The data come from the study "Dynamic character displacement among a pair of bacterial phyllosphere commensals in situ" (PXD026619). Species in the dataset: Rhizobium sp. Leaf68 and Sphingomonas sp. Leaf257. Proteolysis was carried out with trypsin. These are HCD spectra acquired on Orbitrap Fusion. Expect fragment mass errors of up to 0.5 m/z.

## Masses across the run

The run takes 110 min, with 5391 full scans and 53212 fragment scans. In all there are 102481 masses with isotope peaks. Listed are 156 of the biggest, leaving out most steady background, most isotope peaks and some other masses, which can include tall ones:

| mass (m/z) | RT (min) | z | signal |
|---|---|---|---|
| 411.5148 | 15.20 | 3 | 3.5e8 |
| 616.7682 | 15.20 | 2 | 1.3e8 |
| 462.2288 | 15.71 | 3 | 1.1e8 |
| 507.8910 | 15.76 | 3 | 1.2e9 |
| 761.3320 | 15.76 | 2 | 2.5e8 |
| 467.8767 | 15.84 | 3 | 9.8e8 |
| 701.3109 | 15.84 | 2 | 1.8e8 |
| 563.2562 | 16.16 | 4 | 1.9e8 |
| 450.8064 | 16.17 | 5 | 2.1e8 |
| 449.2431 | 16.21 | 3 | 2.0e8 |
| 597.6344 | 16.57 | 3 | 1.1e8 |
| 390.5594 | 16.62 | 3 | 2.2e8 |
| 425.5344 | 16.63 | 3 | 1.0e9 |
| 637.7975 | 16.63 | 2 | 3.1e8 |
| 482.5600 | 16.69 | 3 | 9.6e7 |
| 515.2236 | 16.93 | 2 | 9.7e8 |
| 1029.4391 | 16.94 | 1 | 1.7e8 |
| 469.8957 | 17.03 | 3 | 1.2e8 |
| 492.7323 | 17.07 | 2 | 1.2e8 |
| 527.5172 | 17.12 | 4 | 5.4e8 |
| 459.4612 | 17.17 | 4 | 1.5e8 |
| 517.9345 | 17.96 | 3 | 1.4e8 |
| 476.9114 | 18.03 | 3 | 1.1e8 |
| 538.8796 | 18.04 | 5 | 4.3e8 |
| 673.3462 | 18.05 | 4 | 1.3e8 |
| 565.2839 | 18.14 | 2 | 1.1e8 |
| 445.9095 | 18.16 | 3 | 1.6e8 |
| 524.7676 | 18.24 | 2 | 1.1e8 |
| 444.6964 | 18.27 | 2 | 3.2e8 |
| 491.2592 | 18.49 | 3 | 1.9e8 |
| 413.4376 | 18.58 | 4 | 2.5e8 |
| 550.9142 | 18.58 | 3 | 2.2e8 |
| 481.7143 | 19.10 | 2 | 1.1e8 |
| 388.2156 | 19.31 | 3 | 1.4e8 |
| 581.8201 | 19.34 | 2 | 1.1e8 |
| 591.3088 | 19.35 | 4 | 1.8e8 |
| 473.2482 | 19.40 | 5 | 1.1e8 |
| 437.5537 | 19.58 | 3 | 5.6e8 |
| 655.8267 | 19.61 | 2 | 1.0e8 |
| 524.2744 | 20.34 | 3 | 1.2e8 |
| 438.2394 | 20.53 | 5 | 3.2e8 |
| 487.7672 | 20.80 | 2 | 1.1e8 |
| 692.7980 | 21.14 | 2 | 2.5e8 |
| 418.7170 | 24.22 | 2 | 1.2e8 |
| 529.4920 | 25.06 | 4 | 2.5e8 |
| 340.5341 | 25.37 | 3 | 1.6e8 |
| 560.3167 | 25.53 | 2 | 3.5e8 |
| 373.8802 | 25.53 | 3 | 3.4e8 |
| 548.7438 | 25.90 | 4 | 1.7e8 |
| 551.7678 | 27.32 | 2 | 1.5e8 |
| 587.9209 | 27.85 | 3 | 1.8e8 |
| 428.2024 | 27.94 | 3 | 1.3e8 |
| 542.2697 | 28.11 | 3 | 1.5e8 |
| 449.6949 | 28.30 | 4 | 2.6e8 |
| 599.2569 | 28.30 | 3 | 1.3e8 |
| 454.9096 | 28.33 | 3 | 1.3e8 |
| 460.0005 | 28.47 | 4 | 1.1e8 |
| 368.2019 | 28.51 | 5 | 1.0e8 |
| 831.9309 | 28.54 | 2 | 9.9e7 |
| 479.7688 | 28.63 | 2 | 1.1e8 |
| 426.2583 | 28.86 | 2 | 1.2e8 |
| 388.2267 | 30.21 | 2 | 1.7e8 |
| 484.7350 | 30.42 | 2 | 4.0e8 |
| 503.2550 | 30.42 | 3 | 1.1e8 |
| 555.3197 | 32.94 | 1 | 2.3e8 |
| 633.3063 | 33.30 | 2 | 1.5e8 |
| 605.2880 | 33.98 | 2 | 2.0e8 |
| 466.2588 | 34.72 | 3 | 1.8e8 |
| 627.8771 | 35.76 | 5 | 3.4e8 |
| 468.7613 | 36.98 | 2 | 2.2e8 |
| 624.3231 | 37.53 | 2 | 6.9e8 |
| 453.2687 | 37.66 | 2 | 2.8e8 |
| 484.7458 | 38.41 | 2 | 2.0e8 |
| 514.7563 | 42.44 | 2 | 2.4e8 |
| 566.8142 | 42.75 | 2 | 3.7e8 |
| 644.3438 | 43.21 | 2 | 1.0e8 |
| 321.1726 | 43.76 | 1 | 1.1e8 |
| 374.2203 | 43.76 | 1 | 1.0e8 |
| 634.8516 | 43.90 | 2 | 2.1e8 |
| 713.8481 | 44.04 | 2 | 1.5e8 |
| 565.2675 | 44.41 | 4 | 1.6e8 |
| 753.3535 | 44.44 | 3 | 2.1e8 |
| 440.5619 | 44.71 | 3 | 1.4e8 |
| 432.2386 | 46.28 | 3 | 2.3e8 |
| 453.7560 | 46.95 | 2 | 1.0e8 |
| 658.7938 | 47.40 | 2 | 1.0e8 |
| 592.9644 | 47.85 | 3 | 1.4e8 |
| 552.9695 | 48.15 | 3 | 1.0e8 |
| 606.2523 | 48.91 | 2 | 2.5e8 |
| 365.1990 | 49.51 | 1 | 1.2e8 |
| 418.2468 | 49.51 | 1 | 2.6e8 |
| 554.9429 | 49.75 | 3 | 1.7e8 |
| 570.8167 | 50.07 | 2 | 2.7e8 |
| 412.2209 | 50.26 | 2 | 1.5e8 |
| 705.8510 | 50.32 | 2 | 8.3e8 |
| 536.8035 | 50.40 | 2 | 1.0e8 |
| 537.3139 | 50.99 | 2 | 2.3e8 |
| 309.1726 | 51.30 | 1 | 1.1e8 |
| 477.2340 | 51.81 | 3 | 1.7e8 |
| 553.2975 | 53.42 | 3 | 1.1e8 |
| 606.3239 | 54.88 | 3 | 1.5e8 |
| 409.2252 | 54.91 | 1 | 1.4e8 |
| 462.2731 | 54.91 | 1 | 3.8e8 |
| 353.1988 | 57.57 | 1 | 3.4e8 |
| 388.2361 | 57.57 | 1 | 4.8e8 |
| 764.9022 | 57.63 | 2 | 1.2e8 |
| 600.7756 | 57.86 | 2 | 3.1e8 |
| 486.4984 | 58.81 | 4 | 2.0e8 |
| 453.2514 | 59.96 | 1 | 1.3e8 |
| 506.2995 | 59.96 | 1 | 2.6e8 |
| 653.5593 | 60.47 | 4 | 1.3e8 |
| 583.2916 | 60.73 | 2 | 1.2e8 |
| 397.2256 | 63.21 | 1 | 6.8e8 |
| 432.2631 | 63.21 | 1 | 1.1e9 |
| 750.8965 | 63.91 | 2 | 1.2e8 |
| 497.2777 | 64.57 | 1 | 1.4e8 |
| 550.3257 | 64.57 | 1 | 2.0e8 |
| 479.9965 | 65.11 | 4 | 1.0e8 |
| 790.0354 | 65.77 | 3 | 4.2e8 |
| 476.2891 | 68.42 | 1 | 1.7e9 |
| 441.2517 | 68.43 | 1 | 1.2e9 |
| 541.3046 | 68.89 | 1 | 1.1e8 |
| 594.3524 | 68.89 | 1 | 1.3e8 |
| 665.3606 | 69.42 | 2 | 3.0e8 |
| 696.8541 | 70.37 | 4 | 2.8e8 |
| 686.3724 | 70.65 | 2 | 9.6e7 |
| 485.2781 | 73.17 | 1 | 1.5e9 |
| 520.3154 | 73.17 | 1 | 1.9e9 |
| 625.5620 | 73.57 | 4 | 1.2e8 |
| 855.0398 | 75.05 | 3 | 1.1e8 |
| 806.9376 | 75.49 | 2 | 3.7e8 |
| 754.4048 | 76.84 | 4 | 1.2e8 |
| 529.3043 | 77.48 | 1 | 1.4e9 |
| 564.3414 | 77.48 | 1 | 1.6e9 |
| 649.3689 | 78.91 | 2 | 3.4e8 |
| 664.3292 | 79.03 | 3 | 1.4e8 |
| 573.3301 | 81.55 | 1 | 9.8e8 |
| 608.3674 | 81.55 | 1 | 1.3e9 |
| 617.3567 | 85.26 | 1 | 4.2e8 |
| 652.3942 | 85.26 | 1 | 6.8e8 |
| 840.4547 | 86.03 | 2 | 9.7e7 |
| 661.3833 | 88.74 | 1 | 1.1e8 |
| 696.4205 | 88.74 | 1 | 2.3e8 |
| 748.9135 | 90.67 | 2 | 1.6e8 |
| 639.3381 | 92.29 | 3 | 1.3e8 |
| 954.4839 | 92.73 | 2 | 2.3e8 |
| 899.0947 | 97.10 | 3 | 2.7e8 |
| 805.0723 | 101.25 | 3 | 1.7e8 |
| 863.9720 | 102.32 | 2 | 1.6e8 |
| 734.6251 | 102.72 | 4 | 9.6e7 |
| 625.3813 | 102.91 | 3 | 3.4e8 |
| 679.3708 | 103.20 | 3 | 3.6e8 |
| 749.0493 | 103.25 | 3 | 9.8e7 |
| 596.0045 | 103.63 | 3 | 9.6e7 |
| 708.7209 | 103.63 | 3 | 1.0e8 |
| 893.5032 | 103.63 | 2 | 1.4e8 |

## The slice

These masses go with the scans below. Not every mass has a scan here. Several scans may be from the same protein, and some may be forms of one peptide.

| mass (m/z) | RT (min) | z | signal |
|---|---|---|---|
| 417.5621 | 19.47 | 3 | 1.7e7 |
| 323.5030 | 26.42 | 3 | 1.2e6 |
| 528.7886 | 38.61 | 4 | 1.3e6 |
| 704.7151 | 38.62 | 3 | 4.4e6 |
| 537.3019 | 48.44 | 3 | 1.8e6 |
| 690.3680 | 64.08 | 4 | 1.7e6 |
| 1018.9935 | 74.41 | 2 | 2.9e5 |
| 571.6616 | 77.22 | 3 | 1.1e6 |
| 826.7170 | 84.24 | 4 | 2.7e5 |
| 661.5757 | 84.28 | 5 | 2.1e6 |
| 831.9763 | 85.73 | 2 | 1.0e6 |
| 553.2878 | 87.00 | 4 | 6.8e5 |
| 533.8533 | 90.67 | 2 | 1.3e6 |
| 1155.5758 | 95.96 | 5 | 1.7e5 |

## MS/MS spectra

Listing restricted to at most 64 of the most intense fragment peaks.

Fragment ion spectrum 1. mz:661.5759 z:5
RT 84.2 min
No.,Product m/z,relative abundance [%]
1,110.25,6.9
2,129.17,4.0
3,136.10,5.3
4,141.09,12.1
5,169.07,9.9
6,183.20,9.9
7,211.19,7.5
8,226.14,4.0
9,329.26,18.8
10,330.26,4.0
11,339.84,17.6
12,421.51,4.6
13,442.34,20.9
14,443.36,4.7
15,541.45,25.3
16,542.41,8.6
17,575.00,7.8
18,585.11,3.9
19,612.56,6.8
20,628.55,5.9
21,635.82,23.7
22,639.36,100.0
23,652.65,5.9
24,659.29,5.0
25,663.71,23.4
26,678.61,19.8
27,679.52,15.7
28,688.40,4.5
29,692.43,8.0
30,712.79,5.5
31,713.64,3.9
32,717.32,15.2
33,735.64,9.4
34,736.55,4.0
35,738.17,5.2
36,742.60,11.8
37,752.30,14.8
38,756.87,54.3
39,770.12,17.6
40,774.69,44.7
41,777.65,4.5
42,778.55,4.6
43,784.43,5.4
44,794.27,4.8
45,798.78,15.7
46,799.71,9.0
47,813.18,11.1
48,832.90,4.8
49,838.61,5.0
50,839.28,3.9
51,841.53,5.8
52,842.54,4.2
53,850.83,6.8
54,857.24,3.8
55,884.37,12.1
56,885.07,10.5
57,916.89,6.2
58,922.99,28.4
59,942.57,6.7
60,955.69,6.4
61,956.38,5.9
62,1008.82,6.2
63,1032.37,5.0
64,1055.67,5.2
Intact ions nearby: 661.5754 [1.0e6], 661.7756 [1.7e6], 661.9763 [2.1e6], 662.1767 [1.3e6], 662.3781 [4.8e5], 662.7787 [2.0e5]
Sequence: LPAGTVDTLVRPENKDKLTSILTYHVIPGR
How sure: near certain, 99%
From: Fasciclin (NS319_13905, A0A147HUD8, Sphingomonas sanguinis)
Peak labels:
y_3	329.26
y_4	442.34
y_5	541.45
y_6	678.61
y_6^2	339.84
y_7	841.53
y_8	942.57
y_9	1055.67
y_10^2	585.11
y_11^2	628.55
y_13^2	735.64
y_15^2	857.24
y_21^3	813.18
y_23^3	884.37
y_24^3	922.99
b_2	211.19
a_2	183.20
H immonium	110.25
Y immonium	136.10
y_4 iso1	443.36
y_5 iso1	542.41

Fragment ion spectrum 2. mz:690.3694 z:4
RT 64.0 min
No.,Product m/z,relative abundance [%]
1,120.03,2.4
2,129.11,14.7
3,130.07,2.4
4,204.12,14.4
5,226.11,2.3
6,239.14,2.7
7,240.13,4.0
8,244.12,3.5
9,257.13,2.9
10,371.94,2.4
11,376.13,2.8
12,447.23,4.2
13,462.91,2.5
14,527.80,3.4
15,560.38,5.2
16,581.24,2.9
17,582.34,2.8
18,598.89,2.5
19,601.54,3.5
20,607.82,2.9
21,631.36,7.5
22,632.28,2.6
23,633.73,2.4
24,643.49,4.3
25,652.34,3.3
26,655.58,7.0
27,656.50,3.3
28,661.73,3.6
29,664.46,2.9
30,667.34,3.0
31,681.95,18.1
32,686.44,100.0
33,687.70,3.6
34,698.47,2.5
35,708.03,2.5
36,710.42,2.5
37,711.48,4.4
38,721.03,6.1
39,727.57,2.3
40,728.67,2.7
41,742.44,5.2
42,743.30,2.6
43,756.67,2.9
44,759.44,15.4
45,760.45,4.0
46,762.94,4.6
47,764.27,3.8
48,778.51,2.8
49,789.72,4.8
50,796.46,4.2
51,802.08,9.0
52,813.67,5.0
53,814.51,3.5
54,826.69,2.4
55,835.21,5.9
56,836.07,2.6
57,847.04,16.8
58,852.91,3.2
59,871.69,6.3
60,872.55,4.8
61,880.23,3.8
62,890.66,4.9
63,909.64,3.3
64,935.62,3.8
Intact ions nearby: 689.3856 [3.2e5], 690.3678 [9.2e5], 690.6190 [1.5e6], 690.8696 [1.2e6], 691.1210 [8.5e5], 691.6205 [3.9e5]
Sequence: no peptide assigned

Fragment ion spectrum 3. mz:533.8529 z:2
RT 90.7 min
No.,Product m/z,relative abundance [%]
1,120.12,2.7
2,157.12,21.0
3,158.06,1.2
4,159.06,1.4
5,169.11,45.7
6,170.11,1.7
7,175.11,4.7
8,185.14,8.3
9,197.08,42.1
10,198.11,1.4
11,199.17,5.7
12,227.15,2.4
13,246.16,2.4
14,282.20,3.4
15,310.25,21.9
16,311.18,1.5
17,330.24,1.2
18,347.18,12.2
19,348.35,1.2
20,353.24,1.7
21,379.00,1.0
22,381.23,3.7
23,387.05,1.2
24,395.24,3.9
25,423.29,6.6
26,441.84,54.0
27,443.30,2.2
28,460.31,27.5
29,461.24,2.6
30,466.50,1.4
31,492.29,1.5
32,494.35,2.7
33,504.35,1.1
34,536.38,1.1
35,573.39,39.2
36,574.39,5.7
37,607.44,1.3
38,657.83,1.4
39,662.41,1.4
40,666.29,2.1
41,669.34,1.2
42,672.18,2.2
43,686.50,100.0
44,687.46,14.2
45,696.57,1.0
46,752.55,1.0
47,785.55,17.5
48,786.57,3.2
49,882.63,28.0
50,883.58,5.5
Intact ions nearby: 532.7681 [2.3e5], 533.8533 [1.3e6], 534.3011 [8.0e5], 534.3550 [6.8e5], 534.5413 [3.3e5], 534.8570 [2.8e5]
Sequence: ALPVLILTAR
How sure: near certain, 99%
From: Response regulator transcription factor (HKX05_15375, A0A7Y7QXB6, Sphingomonas sanguinis)
Peak labels:
y_1	175.11
y_2	246.16
y_3	347.18
y_4	460.31
y_5	573.39
y_6	686.50
y_7	785.55
y_8	882.63
y_8^2	441.84
b_2	185.14
b_3	282.20
b_4	381.23
b_5	494.35
b_6	607.44
y_4-17	443.30
a_2 or y_1-18	157.12
y_4 iso1	461.24
y_5 iso1	574.39
y_6 iso1	687.46
y_7 iso1	786.57
y_8 iso1	883.58

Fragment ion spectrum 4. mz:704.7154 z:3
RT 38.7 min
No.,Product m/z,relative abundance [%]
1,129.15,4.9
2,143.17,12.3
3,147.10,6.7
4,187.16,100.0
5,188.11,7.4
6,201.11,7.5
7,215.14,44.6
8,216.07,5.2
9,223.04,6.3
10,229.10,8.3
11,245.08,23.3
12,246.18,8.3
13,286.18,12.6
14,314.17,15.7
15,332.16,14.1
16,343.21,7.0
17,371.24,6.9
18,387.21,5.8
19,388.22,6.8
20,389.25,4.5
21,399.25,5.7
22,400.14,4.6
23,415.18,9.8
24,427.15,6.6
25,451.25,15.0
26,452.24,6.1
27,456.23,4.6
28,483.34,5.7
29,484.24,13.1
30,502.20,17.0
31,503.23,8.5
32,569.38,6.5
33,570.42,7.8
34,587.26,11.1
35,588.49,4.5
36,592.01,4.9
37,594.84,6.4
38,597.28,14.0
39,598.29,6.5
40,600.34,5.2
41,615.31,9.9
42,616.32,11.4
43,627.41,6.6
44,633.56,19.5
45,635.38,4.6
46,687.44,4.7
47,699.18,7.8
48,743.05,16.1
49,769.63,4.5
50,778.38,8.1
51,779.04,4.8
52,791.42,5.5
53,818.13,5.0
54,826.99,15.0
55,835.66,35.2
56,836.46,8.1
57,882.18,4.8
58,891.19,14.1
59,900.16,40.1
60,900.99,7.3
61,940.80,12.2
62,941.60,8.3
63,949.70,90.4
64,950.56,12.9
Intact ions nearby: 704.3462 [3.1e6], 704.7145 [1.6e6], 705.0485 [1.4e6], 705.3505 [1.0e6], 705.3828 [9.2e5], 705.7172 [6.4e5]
Sequence: TIVENASQSKDHTTLVAAVK
How sure: near certain, 99%
From: Fasciclin (NS319_13905, A0A147HUD8, Sphingomonas sanguinis)
Peak labels:
y_1	147.10
y_4	388.22
y_11^2	592.01
y_12^2	635.38
y_14^2	743.05
y_15^2	778.38
y_16^2	835.66
y_17^2	900.16
y_18^2	949.70
y_18^3	633.56
b_2	215.14
b_3	314.17
b_11^2	587.26
y_1-18	129.15
y_2-17	229.10
y_4-17	371.24
y_17-18^2	891.19
a_2	187.16
a_3	286.18
a_4	415.18

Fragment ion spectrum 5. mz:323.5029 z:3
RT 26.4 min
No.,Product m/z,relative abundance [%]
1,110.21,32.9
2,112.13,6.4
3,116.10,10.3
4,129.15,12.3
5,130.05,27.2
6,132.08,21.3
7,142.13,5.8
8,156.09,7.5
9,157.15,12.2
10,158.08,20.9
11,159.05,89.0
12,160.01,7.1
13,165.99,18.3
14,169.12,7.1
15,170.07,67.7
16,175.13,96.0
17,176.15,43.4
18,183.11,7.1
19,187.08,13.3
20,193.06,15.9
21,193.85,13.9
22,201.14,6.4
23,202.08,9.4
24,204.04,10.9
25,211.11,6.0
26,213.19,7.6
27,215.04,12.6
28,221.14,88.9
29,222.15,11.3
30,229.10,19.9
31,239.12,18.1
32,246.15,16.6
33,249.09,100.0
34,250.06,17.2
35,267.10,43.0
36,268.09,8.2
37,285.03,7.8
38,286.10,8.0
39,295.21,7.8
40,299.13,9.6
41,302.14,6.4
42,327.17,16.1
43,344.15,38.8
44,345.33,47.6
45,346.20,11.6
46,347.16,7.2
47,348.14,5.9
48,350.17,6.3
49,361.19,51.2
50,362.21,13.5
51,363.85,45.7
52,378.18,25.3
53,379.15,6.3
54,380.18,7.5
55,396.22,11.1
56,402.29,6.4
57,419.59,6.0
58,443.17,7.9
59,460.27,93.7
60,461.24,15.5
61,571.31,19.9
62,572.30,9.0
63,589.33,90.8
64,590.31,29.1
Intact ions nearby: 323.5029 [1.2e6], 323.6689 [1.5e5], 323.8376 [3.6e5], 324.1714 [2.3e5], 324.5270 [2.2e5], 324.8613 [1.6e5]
Sequence: unassigned

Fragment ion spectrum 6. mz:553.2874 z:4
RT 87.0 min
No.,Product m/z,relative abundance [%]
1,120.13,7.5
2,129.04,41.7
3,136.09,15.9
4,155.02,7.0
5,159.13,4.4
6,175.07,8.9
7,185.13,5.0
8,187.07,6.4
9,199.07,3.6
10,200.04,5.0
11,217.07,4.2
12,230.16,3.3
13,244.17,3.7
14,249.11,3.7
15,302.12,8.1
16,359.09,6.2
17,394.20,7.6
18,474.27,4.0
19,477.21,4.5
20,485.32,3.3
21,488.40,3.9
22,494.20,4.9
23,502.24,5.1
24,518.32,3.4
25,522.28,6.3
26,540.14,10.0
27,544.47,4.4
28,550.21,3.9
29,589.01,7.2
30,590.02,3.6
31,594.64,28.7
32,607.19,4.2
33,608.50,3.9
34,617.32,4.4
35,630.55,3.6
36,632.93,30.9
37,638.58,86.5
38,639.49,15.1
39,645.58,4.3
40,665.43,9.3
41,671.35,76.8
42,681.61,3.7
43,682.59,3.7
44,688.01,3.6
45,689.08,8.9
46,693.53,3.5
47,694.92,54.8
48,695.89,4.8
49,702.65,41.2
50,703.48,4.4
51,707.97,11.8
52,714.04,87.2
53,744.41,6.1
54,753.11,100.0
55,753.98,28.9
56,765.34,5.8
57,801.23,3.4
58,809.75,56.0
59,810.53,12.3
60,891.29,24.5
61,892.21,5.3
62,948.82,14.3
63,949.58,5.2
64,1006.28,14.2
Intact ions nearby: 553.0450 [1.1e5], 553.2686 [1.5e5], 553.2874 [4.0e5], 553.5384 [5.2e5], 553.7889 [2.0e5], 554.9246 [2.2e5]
Sequence: AGADDYLTKPFRVEELVMR
How sure: very likely, 95%
From: Response regulator transcription factor (HKX05_15375, A0A7Y7QXB6, Sphingomonas sanguinis)
Peak labels:
y_1	175.07
y_4	518.32
y_10^2	638.58
y_11^2	702.65
y_12^2	753.11
y_13^2	809.75
y_13^3	540.14
y_14^2	891.29
y_14^3	594.64
y_15^2	948.82
y_15^3	632.93
y_16^2	1006.28
y_16^3	671.35
y_17^3	694.92
y_18^3	714.04
b_2	129.04
b_3	200.04
y_18-18^3	707.97
F immonium	120.13
Y immonium	136.09

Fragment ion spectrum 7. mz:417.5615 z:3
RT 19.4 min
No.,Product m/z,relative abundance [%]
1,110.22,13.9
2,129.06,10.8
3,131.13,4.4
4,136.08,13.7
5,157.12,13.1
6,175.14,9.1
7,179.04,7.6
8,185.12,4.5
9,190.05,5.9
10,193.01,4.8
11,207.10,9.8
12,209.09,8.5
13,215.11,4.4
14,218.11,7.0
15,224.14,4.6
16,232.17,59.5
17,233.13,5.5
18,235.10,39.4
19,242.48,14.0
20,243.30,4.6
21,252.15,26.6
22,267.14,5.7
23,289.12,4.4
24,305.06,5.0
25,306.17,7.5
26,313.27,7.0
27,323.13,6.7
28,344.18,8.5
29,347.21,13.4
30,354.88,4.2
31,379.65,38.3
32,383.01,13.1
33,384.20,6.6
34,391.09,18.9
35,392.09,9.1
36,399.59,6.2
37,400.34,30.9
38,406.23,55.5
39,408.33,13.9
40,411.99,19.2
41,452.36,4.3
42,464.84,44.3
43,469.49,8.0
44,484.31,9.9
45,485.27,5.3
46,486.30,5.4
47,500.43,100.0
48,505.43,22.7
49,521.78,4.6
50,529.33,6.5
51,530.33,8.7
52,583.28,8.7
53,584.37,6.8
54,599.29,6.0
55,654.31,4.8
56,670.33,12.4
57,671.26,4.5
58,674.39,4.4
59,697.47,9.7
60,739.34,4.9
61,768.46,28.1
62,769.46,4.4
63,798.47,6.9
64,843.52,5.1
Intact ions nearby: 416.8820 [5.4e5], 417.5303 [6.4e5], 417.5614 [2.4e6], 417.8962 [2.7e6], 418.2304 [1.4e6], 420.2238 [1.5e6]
Sequence: no confident match

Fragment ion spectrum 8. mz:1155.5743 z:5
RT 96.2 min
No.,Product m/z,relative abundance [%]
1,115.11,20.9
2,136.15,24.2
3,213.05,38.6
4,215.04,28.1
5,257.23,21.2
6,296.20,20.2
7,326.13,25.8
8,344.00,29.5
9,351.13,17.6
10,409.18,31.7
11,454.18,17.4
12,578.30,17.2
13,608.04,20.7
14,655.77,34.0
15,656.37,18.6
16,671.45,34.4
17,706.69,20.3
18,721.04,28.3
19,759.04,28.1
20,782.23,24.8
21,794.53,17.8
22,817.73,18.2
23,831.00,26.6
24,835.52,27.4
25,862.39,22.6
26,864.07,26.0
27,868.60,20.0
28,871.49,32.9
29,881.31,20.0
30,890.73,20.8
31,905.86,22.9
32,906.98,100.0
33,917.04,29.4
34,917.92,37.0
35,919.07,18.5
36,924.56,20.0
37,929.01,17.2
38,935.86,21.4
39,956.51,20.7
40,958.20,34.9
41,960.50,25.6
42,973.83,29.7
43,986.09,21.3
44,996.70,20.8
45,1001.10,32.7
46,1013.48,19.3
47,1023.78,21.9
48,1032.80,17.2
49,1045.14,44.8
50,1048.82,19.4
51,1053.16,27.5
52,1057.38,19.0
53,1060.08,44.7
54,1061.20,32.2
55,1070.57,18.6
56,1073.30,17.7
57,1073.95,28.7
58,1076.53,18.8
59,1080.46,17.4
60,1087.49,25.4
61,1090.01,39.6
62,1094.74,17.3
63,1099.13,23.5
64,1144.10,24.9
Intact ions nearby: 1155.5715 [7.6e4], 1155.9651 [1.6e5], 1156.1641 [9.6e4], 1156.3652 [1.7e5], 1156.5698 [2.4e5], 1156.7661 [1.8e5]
Sequence: unassigned

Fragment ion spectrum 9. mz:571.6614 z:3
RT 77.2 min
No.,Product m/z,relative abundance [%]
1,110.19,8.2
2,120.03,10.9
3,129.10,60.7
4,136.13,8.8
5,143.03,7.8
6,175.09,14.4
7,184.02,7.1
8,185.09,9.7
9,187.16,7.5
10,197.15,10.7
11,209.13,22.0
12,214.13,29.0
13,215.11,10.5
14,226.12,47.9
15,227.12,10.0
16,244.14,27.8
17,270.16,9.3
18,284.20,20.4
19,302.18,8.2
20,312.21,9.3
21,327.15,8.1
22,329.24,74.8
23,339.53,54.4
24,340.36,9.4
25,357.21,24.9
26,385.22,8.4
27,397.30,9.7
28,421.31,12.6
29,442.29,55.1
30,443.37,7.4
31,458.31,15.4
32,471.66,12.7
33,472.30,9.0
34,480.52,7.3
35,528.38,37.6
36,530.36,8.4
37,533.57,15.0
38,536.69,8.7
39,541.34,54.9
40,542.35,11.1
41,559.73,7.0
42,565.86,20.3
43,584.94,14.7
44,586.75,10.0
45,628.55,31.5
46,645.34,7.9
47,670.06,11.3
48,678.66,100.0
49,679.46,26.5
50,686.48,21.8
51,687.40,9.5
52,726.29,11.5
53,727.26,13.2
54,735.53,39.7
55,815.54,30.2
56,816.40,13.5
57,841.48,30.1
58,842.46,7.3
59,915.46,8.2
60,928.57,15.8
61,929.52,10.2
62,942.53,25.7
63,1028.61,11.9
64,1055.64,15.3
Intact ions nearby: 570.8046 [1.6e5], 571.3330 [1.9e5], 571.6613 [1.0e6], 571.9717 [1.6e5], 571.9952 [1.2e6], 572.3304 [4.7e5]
Compared with scan 1, this peptide measures about 1590.88 Da lighter. Recurring here: that scan's y_4, y_5, y_7, y_8, y_9, y_10^2, y_11^2 and y_13^2.
Sequence: DKLTSILTYHVIPGR
How sure: near certain, 99%
From: Fasciclin (NS319_13905, A0A147HUD8, Sphingomonas sanguinis)
Peak labels:
y_1	175.09
y_3	329.24
y_4	442.29
y_5	541.34
y_7	841.48
y_7^2	421.31
y_8	942.53
y_8^2	471.66
y_9	1055.64
y_9^2	528.38
y_10^2	584.94
y_11^2	628.55
y_13^2	735.53
y_14^3	533.57
b_2	244.14
b_3	357.21
b_4	458.31
b_10^2	586.75
y_2-18	214.13
y_3-17	312.21
y_12-18^2	670.06
b_2-18	226.12
y_12^2 or y_6	678.66
precursor-18^3	565.86
H immonium	110.19
Y immonium	136.13
y_4 iso1	443.37
y_5 iso1	542.35
y_7 iso1	842.46

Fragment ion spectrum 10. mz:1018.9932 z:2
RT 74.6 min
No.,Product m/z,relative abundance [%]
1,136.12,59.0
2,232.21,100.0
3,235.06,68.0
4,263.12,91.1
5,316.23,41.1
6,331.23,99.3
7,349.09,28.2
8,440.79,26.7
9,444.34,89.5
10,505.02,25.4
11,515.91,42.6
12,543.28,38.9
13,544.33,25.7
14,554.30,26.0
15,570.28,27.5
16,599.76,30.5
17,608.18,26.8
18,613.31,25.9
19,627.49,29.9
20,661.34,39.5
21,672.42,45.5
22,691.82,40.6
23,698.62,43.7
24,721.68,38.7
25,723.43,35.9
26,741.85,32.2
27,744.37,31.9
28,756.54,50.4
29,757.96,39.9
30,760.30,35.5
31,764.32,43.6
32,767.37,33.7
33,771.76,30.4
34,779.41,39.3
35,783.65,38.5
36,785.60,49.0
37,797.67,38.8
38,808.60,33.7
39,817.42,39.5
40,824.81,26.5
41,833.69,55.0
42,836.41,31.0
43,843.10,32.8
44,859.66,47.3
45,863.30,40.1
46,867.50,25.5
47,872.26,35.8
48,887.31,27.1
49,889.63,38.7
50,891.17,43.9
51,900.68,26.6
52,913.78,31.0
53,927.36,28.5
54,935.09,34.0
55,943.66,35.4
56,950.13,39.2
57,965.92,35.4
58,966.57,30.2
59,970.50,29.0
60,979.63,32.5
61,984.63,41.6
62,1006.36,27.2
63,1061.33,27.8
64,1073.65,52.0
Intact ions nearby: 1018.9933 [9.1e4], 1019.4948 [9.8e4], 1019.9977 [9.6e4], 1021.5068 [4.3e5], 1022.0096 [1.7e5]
Sequence: VYEGDADVDSNSLEVIVGR
How sure: near certain, 99%
From: Response regulator transcription factor (HKX05_15375, A0A7Y7QXB6, Sphingomonas sanguinis)
Peak labels:
y_2	232.21
y_3	331.23
y_4	444.34
y_5	543.28
y_6	672.42
y_7	785.60
y_10	1073.65
b_2	263.12
Y immonium	136.12

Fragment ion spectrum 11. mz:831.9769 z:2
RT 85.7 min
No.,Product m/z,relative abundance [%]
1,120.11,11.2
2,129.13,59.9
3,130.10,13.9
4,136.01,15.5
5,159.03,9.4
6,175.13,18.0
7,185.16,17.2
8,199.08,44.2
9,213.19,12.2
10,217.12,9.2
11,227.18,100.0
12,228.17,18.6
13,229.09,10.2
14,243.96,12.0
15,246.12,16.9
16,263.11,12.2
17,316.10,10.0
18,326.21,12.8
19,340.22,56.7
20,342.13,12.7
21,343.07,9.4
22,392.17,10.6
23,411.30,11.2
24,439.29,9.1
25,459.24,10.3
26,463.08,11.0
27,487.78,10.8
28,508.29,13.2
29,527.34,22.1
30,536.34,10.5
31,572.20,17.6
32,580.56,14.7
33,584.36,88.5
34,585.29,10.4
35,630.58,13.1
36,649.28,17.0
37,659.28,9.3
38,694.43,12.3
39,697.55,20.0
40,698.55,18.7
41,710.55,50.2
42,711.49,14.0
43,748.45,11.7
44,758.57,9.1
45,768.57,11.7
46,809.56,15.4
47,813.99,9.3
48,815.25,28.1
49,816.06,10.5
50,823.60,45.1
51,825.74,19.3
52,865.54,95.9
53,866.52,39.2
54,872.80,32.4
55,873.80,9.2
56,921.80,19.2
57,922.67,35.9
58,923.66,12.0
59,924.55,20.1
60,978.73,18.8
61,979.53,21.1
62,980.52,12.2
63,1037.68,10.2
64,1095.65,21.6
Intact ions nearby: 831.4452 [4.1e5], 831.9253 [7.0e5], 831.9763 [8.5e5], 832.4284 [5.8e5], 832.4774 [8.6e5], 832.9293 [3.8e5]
Sequence: ILLVEDDPALGPAIAR
How sure: near certain, 99%
From: Response regulator transcription factor (HKX05_15375, A0A7Y7QXB6, Sphingomonas sanguinis)
Peak labels:
y_1	175.13
y_2	246.12
y_5	527.34
y_6	584.36
y_7	697.55
y_8	768.57
y_9	865.54
y_10	980.52
y_11	1095.65
b_2	227.18
b_3	340.22
b_4	439.29
a_2	199.08
a_4	411.30
y_6 iso1	585.29
y_9 iso1	866.52

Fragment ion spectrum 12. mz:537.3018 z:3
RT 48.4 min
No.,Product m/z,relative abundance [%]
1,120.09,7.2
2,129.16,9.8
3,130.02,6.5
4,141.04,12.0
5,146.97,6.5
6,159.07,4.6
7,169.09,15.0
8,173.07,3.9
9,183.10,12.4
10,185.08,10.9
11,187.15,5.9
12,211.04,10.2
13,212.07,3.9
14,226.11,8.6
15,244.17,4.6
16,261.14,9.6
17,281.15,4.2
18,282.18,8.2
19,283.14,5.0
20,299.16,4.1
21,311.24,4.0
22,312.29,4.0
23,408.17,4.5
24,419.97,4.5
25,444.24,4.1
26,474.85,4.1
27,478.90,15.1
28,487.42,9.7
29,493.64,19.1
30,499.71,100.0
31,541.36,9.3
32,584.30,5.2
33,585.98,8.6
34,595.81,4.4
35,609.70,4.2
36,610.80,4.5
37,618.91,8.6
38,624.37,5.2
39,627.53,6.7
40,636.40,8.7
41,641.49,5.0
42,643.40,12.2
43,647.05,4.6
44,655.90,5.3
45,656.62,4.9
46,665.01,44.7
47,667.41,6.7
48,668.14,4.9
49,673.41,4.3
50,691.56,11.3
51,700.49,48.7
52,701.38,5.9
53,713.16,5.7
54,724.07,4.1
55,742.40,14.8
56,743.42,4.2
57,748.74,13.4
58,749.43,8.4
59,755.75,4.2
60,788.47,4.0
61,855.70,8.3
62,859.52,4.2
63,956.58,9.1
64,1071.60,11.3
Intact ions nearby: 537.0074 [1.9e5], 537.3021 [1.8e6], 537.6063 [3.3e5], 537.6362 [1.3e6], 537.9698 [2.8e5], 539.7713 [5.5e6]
Sequence: LPAGTVDTLVRPENK
How sure: near certain, 99%
From: Fasciclin (NS319_13905, A0A147HUD8, Sphingomonas sanguinis)
Peak labels:
y_2	261.14
y_4	487.42
y_5	643.40
y_6	742.40
y_8	956.58
y_8^2	478.90
y_9	1071.60
y_10^2	585.98
y_12^2	665.01
y_13^2	700.49
y_14^2	748.74
y_14^3	499.71
b_2	211.04
b_3	282.18
b_12^2	610.80
y_1-18	129.16
y_12-18^2	655.90
y_13-18^2	691.56
a_2	183.10
a_4	311.24
y_11^2 or b_7-18	636.40
y_6 iso1	743.42

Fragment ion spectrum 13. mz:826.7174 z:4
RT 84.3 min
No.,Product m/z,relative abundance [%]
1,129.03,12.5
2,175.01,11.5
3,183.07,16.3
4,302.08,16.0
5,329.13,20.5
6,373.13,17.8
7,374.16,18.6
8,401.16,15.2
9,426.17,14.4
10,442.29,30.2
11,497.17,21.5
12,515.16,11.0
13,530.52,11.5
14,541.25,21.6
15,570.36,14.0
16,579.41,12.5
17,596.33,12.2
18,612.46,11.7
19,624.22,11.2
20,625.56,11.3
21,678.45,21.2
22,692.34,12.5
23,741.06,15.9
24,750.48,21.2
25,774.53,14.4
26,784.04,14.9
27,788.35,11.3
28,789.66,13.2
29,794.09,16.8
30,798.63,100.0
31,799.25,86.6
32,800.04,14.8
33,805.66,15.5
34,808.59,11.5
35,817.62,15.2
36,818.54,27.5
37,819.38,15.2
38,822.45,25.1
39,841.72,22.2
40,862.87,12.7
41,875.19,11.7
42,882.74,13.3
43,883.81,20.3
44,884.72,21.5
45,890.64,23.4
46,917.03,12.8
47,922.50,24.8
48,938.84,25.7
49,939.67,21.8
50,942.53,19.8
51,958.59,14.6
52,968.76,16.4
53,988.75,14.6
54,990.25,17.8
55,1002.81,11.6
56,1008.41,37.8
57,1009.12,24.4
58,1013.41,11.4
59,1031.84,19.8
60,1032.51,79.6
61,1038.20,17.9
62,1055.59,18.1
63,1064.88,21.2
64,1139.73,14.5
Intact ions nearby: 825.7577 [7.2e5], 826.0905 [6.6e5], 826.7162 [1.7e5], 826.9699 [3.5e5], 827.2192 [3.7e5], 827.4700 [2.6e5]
The same neutral mass as scan 1, in a different charge state and at about the same time. Shared peaks include that scan's y_3, y_4, y_5, y_6, y_8 and y_9.
Sequence: LPAGTVDTLVRPENKDKLTSILTYHVIPGR
How sure: near certain, 99%
From: Fasciclin (NS319_13905, A0A147HUD8, Sphingomonas sanguinis)
Peak labels:
y_1	175.01
y_3	329.13
y_4	442.29
y_5	541.25
y_6	678.45
y_8	942.53
y_9	1055.59
y_27^3	1008.41
a_2	183.07

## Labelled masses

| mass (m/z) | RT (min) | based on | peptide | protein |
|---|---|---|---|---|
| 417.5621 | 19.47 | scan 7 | no label | - |
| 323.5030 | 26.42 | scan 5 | no label | - |
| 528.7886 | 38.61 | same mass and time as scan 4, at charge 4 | TIVENASQSKDHTTLVAAVK | Fasciclin (A0A147HUD8) |
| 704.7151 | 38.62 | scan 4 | TIVENASQSKDHTTLVAAVK | Fasciclin (A0A147HUD8) |
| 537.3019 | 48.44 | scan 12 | LPAGTVDTLVRPENK | Fasciclin (A0A147HUD8) |
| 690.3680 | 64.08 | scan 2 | no label | - |
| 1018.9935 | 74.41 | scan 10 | VYEGDADVDSNSLEVIVGR | Response regulator transcription factor (A0A7Y7QXB6) |
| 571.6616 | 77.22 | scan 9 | DKLTSILTYHVIPGR | Fasciclin (A0A147HUD8) |
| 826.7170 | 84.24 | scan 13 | LPAGTVDTLVRPENKDKLTSILTYHVIPGR | Fasciclin (A0A147HUD8) |
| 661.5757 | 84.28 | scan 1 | LPAGTVDTLVRPENKDKLTSILTYHVIPGR | Fasciclin (A0A147HUD8) |
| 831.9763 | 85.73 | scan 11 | ILLVEDDPALGPAIAR | Response regulator transcription factor (A0A7Y7QXB6) |
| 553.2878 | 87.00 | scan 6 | AGADDYLTKPFRVEELVMR | Response regulator transcription factor (A0A7Y7QXB6) |
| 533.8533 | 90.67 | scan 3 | ALPVLILTAR | Response regulator transcription factor (A0A7Y7QXB6) |
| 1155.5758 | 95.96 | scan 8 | no label | - |

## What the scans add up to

- Scans 1, 4, 9, 12 and 13: 4 peptides of Fasciclin (NS319_13905, A0A147HUD8, Sphingomonas sanguinis). These scans cover residues 39-58 and 85-114 of its 183 residues.
- Scans 3, 6, 10 and 11: 4 peptides of Response regulator transcription factor (HKX05_15375, A0A7Y7QXB6, Sphingomonas sanguinis). These scans cover residues 3-18, 72-81, 93-111 and 178-196 of its 222 residues.